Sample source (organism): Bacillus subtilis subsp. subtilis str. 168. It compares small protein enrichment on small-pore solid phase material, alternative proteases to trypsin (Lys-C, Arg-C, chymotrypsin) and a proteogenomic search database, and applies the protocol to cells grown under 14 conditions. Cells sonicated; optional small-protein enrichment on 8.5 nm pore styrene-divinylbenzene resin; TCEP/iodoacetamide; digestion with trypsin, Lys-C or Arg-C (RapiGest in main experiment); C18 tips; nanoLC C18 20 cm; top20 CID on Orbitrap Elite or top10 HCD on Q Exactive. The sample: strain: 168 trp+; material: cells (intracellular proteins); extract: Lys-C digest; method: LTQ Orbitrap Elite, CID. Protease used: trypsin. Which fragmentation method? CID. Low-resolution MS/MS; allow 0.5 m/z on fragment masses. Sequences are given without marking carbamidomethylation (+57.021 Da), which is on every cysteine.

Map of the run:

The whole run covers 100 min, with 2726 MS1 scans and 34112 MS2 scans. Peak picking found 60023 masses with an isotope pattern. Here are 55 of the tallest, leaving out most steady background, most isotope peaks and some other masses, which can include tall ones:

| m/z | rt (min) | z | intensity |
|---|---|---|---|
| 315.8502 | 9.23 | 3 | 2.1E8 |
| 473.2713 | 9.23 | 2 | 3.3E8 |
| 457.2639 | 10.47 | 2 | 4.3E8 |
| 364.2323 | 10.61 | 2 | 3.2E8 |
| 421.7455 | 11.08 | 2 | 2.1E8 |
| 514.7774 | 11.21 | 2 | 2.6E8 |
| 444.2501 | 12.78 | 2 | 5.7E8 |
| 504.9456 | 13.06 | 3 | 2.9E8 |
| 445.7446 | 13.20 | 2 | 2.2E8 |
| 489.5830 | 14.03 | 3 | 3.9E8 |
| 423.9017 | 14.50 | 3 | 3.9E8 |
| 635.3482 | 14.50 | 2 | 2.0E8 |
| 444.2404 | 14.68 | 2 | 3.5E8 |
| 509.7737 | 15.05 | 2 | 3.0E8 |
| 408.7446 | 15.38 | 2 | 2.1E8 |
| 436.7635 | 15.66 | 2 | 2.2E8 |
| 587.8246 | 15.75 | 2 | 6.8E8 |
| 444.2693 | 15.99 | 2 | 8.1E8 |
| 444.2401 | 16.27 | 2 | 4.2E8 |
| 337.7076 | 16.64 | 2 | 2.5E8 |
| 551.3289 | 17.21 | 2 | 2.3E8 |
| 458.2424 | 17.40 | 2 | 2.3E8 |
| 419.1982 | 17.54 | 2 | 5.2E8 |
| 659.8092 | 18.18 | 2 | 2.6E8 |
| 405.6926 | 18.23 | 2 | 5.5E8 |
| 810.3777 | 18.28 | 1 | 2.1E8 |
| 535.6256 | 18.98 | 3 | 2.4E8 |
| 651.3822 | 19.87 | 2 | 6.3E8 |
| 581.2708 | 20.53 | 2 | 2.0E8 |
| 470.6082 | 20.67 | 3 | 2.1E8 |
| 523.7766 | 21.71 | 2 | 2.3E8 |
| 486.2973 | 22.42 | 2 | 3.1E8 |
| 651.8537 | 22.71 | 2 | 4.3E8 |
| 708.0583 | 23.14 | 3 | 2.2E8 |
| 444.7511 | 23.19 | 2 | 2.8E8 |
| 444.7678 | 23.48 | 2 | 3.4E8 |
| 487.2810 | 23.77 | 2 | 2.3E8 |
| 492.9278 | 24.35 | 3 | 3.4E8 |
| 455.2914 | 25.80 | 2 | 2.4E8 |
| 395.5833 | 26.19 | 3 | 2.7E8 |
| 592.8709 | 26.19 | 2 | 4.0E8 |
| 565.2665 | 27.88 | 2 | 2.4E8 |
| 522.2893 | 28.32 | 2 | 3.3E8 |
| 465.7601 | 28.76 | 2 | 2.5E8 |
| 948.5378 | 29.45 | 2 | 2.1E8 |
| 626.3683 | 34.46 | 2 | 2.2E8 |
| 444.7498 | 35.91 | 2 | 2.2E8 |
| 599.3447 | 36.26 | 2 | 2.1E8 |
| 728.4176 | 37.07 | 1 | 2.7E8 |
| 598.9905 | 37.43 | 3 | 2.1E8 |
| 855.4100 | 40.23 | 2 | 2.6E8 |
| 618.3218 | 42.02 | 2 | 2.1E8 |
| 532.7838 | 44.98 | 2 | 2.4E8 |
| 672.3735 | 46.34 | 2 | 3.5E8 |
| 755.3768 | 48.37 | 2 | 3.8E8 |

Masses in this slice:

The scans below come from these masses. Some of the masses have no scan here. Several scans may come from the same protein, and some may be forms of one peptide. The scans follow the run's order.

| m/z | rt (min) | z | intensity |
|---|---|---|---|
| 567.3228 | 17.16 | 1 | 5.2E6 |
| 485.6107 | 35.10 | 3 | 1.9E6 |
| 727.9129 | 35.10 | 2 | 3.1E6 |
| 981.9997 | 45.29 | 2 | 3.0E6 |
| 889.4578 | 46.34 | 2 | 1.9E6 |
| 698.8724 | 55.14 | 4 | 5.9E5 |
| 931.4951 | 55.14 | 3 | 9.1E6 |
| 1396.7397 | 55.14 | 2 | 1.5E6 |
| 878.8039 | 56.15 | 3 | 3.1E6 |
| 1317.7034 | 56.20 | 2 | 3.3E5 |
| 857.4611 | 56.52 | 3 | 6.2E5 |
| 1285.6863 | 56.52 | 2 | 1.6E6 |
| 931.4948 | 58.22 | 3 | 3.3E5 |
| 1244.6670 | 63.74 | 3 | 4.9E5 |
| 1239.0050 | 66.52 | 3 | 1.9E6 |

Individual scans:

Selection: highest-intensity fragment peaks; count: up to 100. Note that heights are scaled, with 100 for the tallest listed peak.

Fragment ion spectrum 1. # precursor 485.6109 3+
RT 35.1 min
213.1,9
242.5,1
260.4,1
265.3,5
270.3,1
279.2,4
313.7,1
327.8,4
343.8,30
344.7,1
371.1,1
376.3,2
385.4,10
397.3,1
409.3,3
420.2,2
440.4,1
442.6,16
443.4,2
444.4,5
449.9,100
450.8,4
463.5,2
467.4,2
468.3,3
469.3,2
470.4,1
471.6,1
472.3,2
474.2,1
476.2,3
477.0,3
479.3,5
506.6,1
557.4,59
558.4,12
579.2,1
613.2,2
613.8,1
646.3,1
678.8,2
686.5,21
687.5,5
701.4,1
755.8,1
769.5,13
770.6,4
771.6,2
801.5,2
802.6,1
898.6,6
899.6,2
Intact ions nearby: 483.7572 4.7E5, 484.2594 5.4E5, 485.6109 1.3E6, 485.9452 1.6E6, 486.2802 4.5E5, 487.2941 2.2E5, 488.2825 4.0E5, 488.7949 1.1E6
Explained peaks: 686.5 y6, 343.8 y6^2, 801.5 y7 +D, 898.6 y8 +P, 449.9 y8^2, 444.4 b4, 557.4 b5 +L, 279.2 b5^2, 327.8 b6^2 +P, 769.5 b7 +D, 385.4 b7^2, 472.3 y4-18, 376.3 b7-18^2, 558.4 b5 isotope, 687.5 y6 isotope, 770.6 b7 isotope, 802.6 y7 isotope, 899.6 y8 isotope
Likeliest peptide: SRSLLPDPVETLK (confidence 90%)

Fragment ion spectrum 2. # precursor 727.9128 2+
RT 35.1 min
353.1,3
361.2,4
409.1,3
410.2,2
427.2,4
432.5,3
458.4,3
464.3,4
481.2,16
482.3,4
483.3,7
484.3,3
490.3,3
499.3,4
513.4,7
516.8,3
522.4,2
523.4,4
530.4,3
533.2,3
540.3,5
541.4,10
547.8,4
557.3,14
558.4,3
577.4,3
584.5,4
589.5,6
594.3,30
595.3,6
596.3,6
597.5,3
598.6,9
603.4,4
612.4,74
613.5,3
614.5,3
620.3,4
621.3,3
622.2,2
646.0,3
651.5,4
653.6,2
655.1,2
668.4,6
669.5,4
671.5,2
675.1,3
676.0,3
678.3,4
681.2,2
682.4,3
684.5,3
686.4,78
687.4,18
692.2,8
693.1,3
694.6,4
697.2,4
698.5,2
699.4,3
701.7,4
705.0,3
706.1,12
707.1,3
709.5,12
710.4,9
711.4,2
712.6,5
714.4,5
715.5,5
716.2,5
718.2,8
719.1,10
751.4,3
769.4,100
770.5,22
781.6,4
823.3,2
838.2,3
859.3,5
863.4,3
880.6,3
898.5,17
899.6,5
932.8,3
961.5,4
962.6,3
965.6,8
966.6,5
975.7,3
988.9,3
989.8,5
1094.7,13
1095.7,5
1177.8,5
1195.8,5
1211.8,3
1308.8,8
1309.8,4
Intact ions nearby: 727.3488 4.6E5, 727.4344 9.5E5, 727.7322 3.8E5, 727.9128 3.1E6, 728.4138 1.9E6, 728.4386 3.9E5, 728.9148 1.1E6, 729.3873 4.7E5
Same neutral mass as scan 1, at another charge and at about the same time. Shared peaks include that scan's b5, b7, y6 and y8.
Explained peaks: 361.2 y3 +TLK, 490.3 y4 +E, 686.4 y6 +PV, 898.5 y8 +PD, 1211.8 y11 +SLL, 557.3 b5, 769.4 b7 +PD, 965.6 b9 +PV, 1094.7 b10 +E, 598.6 b11^2 +T, 1308.8 b12 +L, 668.4 y6-18, 427.2 b4-17, 540.3 b5-17, 751.4 b7-18, 719.1 parent-18^2, 558.4 b5 isotope, 687.4 y6 isotope, 770.5 b7 isotope, 899.6 y8 isotope, 966.6 b9 isotope, 1095.7 b10 isotope, 1309.8 b12 isotope
Likeliest peptide: SRSLLPDPVETLK (confidence 99%)

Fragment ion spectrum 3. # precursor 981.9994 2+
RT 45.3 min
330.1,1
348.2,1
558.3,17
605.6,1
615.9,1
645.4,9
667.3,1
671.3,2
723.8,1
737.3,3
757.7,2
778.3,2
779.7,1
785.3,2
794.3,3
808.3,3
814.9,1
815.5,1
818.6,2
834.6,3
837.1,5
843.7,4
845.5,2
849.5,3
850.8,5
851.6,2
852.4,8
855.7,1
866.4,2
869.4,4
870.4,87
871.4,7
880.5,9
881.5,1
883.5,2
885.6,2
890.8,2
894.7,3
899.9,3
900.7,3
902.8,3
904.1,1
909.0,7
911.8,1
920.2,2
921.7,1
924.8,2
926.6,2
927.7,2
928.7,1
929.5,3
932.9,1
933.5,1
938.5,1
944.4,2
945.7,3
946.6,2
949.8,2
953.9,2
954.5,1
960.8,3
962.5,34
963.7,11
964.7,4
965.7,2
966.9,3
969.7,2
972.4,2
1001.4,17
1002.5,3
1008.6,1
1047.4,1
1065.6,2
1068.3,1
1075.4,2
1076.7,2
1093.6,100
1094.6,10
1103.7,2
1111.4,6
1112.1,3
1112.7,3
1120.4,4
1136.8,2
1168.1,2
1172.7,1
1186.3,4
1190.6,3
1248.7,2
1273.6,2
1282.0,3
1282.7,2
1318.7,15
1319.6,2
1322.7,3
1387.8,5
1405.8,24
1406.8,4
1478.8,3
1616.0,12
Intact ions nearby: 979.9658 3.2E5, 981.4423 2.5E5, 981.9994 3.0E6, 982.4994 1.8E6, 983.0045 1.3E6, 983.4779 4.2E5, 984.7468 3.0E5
Explained peaks: 558.3 y6, 645.4 y7 +S, 870.4 y10 +PGA, 1001.4 y11 +M, 1322.7 y14 +HAI, 1478.8 y16 +GV, 849.5 b8, 962.5 b9 +I, 1093.6 b10 +M, 1190.6 b11 +P, 1318.7 b13 +GA, 1405.8 b14 +S, 1616.0 b16 +PI, 880.5 b18^2 +GS, 852.4 y10-18, 944.4 b9-18, 1387.8 b14-18, 871.4 y10 isotope, 963.7 b9 isotope, 1002.5 y11 isotope, 1094.6 b10 isotope, 1319.6 b13 isotope, 1406.8 b14 isotope
Likeliest peptide: LEELGVHAIMPGASPIGSGQ (confidence 99%)

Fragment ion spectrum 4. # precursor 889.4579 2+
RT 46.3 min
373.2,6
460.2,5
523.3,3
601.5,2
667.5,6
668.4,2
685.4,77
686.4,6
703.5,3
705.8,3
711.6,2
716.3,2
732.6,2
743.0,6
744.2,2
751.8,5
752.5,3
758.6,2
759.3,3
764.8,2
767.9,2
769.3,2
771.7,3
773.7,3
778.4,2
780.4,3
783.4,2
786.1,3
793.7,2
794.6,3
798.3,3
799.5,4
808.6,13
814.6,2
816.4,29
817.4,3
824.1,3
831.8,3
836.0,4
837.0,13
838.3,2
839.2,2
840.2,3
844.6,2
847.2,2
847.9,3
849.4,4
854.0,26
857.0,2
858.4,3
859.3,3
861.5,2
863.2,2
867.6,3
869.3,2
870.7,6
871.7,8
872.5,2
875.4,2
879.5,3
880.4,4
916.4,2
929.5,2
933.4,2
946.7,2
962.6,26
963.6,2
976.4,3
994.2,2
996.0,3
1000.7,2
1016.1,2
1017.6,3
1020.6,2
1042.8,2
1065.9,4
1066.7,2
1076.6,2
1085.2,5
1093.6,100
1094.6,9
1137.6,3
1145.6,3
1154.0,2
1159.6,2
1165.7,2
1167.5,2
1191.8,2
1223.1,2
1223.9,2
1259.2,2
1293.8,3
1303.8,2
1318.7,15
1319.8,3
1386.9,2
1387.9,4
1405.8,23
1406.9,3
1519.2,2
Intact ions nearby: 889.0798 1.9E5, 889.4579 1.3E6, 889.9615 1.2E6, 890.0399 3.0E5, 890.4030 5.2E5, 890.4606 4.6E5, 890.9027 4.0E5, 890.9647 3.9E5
Relative to scan 3, the neutral mass is about 185.08 Da lighter. Shared peaks include that scan's b9, b10, b13 and b14. Shifted by that mass: that scan's y6 to 373.2 (y4 here), y7 to 460.2 (y5 here), y10 to 685.4 (y8 here), y11 to 816.4 (y9 here), y14 to 1137.6 (y12 here).
Explained peaks: 373.2 y4, 460.2 y5 +S, 685.4 y8 +PGA, 816.4 y9 +M, 1137.6 y12 +HAI, 778.4 b7, 962.6 b9 +AI, 1093.6 b10 +M, 1318.7 b13 +PGA, 1405.8 b14 +S, 808.6 b16^2 +PI, 837.0 b17^2 +G, 798.3 y9-18, 686.4 y8 isotope, 817.4 y9 isotope, 963.6 b9 isotope, 1094.6 b10 isotope, 1319.8 b13 isotope
Likeliest peptide: LEELGVHAIMPGASPIGS (confidence 99%)

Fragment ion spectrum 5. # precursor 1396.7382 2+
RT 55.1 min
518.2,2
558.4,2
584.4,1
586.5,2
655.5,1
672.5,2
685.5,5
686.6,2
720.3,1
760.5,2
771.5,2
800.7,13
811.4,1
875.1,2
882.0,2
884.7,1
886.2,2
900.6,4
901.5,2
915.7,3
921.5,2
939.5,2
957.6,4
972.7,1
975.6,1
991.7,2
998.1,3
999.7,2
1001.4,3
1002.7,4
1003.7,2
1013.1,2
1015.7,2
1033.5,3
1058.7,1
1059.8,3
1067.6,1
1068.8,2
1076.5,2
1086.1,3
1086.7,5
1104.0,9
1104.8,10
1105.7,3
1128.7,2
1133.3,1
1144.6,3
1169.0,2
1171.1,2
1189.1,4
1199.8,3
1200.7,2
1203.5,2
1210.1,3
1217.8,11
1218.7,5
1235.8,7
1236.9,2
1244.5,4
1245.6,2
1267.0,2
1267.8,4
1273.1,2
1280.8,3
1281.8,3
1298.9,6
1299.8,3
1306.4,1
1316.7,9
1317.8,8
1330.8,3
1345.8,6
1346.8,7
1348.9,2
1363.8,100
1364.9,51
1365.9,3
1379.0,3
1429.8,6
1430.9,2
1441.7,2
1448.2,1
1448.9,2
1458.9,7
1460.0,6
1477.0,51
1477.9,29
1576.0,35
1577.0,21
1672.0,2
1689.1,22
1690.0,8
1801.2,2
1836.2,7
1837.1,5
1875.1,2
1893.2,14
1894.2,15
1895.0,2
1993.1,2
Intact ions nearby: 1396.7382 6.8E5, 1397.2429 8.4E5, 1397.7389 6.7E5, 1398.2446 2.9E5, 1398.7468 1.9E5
Explained peaks: 586.5 y5, 685.5 y6 +V, 800.7 y7 +D, 915.7 y8 +D, 1002.7 y9 +S, 1363.8 y12 +PYT, 1477.0 y13 +L, 1576.0 y14 +V, 1689.1 y15 +I, 1836.2 y16 +F, 1893.2 y17 +G, 900.6 b8, 957.6 b9 +G, 1104.8 b10 +F, 1217.8 b11 +I, 1316.7 b12 +V, 1429.8 b13 +L, 1690.0 b15 +PY, 1993.1 b18 +TSD, 1345.8 y12-18, 1346.8 y12-17, 1458.9 y13-18, 939.5 b9-18, 1199.8 b11-18, 1298.9 b12-18, 686.6 y6 isotope, 901.5 b8 isotope, 1003.7 y9 isotope, 1105.7 b10 isotope, 1218.7 b11 isotope, 1317.8 b12 isotope, 1364.9 y12 isotope, 1430.9 b13 isotope, 1460.0 y13-18 isotope, 1477.9 y13 isotope, 1577.0 y14 isotope, 1837.1 y16 isotope, 1894.2 y17 isotope
Likeliest peptide: ASEQLLEEGFIVLPYTSDDVVLARK (confidence 99%)

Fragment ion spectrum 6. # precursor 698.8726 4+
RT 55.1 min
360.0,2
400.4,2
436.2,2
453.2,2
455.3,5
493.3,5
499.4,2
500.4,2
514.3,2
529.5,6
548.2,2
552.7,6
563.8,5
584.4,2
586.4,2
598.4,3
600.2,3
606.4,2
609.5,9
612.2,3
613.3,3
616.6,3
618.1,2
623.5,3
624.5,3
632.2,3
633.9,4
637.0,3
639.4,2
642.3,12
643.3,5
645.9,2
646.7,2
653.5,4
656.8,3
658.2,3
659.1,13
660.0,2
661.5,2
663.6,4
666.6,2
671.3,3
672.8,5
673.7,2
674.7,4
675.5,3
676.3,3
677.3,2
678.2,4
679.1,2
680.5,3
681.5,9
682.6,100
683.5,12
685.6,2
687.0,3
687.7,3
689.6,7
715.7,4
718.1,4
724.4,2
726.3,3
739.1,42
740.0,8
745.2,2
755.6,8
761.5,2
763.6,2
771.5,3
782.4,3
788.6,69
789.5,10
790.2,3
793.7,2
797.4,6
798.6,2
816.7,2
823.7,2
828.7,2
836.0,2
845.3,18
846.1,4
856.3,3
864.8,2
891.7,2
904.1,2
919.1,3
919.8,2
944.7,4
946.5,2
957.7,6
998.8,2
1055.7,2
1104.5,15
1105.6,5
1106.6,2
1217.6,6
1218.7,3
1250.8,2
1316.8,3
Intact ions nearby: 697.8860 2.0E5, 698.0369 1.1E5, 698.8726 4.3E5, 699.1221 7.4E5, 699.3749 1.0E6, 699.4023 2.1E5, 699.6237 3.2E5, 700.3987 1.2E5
Explained peaks: 682.6 y12^2, 739.1 y13^2 +L, 788.6 y14^2 +V, 642.3 b6, 1104.5 b10, 1217.6 b11 +I, 609.5 b11^2, 659.1 b12^2 +V, 755.6 y20^3 or b14-17^2, 845.3 y15^2 or b15^2, 643.3 b6 isotope, 1105.6 b10 isotope, 1218.7 b11 isotope
Likeliest peptide: ASEQLLEEGFIVLPYTSDDVVLARK (confidence 99%)

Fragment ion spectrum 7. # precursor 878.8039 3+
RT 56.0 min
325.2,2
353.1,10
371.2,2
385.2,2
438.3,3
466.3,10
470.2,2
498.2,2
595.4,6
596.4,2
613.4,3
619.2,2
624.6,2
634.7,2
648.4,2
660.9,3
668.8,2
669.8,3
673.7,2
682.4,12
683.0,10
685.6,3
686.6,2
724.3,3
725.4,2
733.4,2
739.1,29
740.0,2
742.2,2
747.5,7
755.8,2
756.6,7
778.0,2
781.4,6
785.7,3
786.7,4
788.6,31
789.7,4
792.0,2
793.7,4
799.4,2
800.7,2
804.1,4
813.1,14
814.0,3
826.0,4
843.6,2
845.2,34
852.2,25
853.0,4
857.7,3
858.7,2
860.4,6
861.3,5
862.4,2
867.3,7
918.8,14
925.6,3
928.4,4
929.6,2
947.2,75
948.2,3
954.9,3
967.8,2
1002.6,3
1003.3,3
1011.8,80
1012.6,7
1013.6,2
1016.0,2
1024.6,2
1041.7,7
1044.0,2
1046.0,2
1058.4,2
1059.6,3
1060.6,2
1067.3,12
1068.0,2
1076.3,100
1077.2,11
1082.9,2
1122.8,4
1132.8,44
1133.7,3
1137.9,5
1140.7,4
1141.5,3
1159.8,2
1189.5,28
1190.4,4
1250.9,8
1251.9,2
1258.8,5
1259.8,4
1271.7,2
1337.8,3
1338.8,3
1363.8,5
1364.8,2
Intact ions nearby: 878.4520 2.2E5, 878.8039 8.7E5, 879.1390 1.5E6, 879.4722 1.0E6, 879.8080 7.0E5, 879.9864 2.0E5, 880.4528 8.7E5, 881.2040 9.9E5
Against scan 6, the neutral mass is about 158.07 Da lighter. The peaks in common include scan 6's y12^2, y13^2 and y14^2. Shifted by that mass: scan 6's b11 to 1059.6 (b9 here).
Explained peaks: 685.6 y6, 1363.8 y12, 682.4 y12^2, 739.1 y13^2 +L, 788.6 y14^2 +V, 845.2 y15^2 +I, 918.8 y16^2 +F, 947.2 y17^2 +G, 1011.8 y18^2 +E, 1076.3 y19^2 +E, 1132.8 y20^2 +L, 1189.5 y21^2 +L, 613.4 b5, 799.4 b7 +EG, 1059.6 b9 +FI, 1271.7 b11 +VL, 1067.3 y19-18^2, 353.1 b3-18, 466.3 b4-18, 724.3 b6-18, 928.4 b8-18, 929.6 b8-18 isotope, 1060.6 b9 isotope, 1364.8 y12 isotope
Likeliest peptide: EQLLEEGFIVLPYTSDDVVLARK (confidence 99%)

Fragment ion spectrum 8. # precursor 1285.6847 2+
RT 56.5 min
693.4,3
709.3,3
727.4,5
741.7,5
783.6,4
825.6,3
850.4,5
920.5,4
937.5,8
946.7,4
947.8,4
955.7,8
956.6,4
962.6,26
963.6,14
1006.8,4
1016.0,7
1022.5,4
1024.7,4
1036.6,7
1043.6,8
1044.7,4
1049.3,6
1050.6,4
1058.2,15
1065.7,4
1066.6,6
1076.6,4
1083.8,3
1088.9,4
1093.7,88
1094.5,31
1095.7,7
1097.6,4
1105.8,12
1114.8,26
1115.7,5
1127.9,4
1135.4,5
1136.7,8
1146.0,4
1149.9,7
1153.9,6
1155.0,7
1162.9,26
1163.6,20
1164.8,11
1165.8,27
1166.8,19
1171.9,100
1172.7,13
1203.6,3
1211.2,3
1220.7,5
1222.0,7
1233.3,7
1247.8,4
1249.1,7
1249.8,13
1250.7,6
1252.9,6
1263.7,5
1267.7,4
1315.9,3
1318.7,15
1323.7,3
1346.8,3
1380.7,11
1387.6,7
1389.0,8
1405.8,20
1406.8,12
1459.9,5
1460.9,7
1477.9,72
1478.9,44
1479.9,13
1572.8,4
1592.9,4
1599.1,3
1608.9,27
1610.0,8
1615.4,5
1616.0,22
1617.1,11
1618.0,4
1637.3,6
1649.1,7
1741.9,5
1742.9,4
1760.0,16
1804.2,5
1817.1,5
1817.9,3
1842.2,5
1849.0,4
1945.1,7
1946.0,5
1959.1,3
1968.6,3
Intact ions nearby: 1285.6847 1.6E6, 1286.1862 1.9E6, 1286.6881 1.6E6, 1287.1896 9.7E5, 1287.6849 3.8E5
Relative to scan 3, this peptide measures about 607.37 Da heavier. Recurring here: that scan's b9, b10, b13, b14 and b16. Moved by the same mass: that scan's y6 to 1165.8 (y12 here), y7 to 1252.9 (y13 here), y10 to 1477.9 (y16 here), y11 to 1608.9 (y17 here).
Explained peaks: 955.7 y10, 1165.8 y12 +PI, 1252.9 y13 +S, 1477.9 y16 +PGA, 1608.9 y17 +M, 1043.6 y22^2, 962.6 b9, 1093.7 b10 +M, 1247.8 b12 +PG, 1318.7 b13 +A, 1405.8 b14 +S, 1616.0 b16 +PI, 1760.0 b18 +GS, 1817.1 b19 +G, 1945.1 b20 +Q, 1058.2 b22^2 +GI, 1114.8 b23^2 +L, 1171.9 b24^2 +N, 937.5 y10-18, 1459.9 y16-18, 1460.9 y16-17, 1741.9 b18-18, 1065.7 a10, 956.6 y10 isotope, 963.6 b9 isotope, 1094.5 b10 isotope, 1166.8 y12 isotope, 1406.8 b14 isotope, 1478.9 y16 isotope, 1610.0 y17 isotope, 1617.1 b16 isotope, 1742.9 b18-18 isotope, 1817.9 b19 isotope, 1946.0 b20 isotope
Likeliest peptide: LEELGVHAIMPGASPIGSGQGILNPL (confidence 99%)

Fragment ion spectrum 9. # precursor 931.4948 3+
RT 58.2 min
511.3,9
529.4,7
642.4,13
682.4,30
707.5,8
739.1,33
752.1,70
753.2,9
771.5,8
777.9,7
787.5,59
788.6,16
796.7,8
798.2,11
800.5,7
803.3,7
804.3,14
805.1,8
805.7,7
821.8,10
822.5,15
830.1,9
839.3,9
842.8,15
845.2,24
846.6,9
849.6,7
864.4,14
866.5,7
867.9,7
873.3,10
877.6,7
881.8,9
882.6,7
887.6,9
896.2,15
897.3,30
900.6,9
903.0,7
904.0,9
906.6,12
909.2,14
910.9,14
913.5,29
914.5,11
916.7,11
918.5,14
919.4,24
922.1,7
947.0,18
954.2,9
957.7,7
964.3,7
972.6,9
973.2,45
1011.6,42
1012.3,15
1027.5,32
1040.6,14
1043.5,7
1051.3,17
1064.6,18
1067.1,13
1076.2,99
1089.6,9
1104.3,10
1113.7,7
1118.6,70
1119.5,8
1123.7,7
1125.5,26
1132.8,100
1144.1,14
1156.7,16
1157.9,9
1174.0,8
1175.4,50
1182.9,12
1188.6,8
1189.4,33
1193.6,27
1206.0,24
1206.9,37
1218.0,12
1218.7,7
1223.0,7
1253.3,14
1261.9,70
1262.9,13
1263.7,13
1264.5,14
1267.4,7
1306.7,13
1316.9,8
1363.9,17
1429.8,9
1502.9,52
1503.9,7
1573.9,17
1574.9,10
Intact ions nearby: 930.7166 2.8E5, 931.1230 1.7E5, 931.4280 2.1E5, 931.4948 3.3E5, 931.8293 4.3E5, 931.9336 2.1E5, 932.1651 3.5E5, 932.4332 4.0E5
Same neutral mass as scan 5, in a different charge state, but 3 min later. The peaks in common include scan 5's b12, b13, y7 and y12.
Explained peaks: 800.5 y7, 1363.9 y12, 682.4 y12^2, 739.1 y13^2 +L, 845.2 y15^2 +IV, 918.5 y16^2 +F, 947.0 y17^2 +G, 1011.6 y18^2 +E, 1076.2 y19^2 +E, 1132.8 y20^2 +L, 1189.4 y21^2 +L, 1253.3 y22^2 +Q, 529.4 b5, 642.4 b6 +L, 771.5 b7 +E, 1316.9 b12, 1429.8 b13 +L, 896.2 b16^2 +PYT, 1123.7 y20-18^2, 511.3 b5-18
Likeliest peptide: ASEQLLEEGFIVLPYTSDDVVLARK (confidence 99%)

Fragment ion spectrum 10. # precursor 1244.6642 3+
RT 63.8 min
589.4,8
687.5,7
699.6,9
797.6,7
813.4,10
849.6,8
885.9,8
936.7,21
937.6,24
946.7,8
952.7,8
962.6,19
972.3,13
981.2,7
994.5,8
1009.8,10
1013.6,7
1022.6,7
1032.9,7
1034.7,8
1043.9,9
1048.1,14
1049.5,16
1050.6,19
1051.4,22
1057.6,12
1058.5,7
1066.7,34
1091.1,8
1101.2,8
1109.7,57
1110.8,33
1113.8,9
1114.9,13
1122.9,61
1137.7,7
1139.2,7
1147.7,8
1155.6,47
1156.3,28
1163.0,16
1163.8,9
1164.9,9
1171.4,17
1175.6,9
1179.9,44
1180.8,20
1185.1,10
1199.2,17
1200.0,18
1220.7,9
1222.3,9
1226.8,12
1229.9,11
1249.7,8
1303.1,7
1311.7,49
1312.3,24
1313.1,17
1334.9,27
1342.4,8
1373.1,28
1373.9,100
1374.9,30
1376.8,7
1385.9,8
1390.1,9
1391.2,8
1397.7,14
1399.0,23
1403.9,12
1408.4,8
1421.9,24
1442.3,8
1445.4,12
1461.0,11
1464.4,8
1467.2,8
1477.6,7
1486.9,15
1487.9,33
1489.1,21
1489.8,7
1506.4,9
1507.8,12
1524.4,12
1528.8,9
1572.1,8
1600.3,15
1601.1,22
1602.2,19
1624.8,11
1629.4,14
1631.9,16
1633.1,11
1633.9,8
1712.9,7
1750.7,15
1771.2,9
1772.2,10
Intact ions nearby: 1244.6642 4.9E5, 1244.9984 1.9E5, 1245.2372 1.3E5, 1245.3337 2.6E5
Explained peaks: 589.4 y5, 936.7 y8 +SFI, 1163.8 y10 +NL, 1373.9 y12 +PL, 687.5 y12^2, 1487.9 y13 +N, 1601.1 y14 +L, 1771.2 y16 +GI, 1050.6 y20^2, 1155.6 y22^2 +PI, 1311.7 y26^2, 1477.6 y29^2 +AIM(ox), 962.6 b9, 1109.7 b10 +M(ox), 1334.9 b13 +PGA, 1421.9 b14 +S, 1631.9 b16 +PI, 981.2 b20^2, 1009.8 b21^2 +G, 1122.9 b23^2 +IL, 1179.9 b24^2 +N, 1572.1 b31^2, 1403.9 b14-18, 972.3 b20-18^2, 1113.8 b23-18^2, 1506.4 b30-18^2, 849.6 y7 or b8, 1110.8 b10 isotope, 1374.9 y12 isotope, 1602.2 y14 isotope, 1633.1 b16 isotope, 1772.2 y16 isotope
Likeliest peptide: LEELGVHAIM(ox)PGASPIGSGQGILNPLNLSFIIEQ(deam)AK selected as M+1 (confidence 75%) / LEELGVHAIM(ox)PGASPIGSGQ(deam)GILNPLNLSFIIEQ(deam)AK (confidence 10%)
The extra dalton could be deamidation or an isotope peak.

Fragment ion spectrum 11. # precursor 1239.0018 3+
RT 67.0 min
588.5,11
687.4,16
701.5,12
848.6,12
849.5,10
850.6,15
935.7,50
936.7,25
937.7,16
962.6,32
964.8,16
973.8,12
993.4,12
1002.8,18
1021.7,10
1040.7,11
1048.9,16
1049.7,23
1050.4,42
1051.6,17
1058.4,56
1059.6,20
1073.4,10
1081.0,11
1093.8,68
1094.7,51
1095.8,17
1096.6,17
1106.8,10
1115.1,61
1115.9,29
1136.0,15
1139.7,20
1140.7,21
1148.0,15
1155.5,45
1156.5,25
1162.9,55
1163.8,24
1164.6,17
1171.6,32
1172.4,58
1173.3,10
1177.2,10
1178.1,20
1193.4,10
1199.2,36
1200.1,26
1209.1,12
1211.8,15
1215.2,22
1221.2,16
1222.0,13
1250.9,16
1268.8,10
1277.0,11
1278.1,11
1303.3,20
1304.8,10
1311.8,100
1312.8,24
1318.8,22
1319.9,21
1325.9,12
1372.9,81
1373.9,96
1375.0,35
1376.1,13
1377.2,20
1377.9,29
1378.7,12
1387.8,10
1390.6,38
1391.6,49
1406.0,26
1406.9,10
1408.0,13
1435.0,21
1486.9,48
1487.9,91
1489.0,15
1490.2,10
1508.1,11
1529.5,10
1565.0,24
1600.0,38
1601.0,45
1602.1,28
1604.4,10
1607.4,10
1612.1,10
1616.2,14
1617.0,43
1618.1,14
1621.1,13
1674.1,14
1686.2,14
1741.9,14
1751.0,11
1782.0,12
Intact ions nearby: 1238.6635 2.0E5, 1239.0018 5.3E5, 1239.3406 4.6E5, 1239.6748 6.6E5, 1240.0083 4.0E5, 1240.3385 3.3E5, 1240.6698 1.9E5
Against scan 8, this peptide measures about 1144.63 Da heavier. The peaks in common include that scan's b9, b10, b13, b14 and b23^2. Shifted by that mass, divided by the ion's charge: that scan's y22^2 to 1616.2 (y32^2 here).
Explained peaks: 588.5 y5, 701.5 y6 +I, 848.6 y7 +F, 935.7 y8 +S, 1048.9 y9 +L, 1162.9 y10 +N, 1372.9 y12 +PL, 1486.9 y13 +N, 1600.0 y14 +L, 1155.5 y22^2, 1199.2 y23^2 +S, 1311.8 y26^2 +PGA, 1377.2 y27^2 +M, 1616.2 y32^2, 962.6 b9, 1093.8 b10 +M, 1318.8 b13 +PGA, 1406.0 b14 +S, 973.8 b20^2, 1115.1 b23^2 +GIL, 1172.4 b24^2 +N, 1508.1 b30^2, 1621.1 b32^2 +II, 1387.8 b14-18, 964.8 b20-18^2, 936.7 y8 isotope, 1094.7 b10 isotope, 1163.8 y10 isotope, 1319.9 b13 isotope, 1406.9 b14 isotope, 1601.0 y14 isotope
Likeliest peptide: LEELGVHAIMPGASPIGSGQ(deam)GILNPLNLSFIIEQAK (confidence 50%) / LEELGVHAIMPGASPIGSGQGILNPLN(deam)LSFIIEQAK (confidence 25%) / LEELGVHAIMPGASPIGSGQGILN(deam)PLNLSFIIEQAK (confidence 5%)
The doubt is over which residue is modified.

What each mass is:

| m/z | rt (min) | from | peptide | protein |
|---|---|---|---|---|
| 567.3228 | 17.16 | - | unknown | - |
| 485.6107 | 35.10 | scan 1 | SRSLLPDPVETLK | thiG |
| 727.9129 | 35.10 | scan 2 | SRSLLPDPVETLK | thiG |
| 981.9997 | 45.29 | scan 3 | LEELGVHAIMPGASPIGSGQ | thiG |
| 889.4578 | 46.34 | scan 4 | LEELGVHAIMPGASPIGS | thiG |
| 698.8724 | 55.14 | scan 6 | ASEQLLEEGFIVLPYTSDDVVLARK | thiG |
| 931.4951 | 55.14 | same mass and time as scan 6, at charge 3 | ASEQLLEEGFIVLPYTSDDVVLARK | thiG |
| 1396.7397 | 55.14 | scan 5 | ASEQLLEEGFIVLPYTSDDVVLARK | thiG |
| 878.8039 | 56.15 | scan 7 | EQLLEEGFIVLPYTSDDVVLARK | thiG |
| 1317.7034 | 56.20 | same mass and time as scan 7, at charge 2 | EQLLEEGFIVLPYTSDDVVLARK | thiG |
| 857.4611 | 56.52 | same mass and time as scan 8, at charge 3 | LEELGVHAIMPGASPIGSGQGILNPL | thiG |
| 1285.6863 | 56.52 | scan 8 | LEELGVHAIMPGASPIGSGQGILNPL | thiG |
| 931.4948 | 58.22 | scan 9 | ASEQLLEEGFIVLPYTSDDVVLARK | thiG |
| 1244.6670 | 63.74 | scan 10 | LEELGVHAIM(ox)PGASPIGSGQGILNPLNLSFIIEQ(deam)AK selected as M+1 (uncertain) | thiG |
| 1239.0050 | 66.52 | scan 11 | LEELGVHAIMPGASPIGSGQ(deam)GILNPLNLSFIIEQAK (site uncertain) | thiG |

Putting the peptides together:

- Scans 1, 2, 3, 4, 5, 6, 7, 8, 9, 10 and 11: 7 peptides of Thiazole synthase (thiG, O31618). These scans cover residues 105-178 of its 256 residues.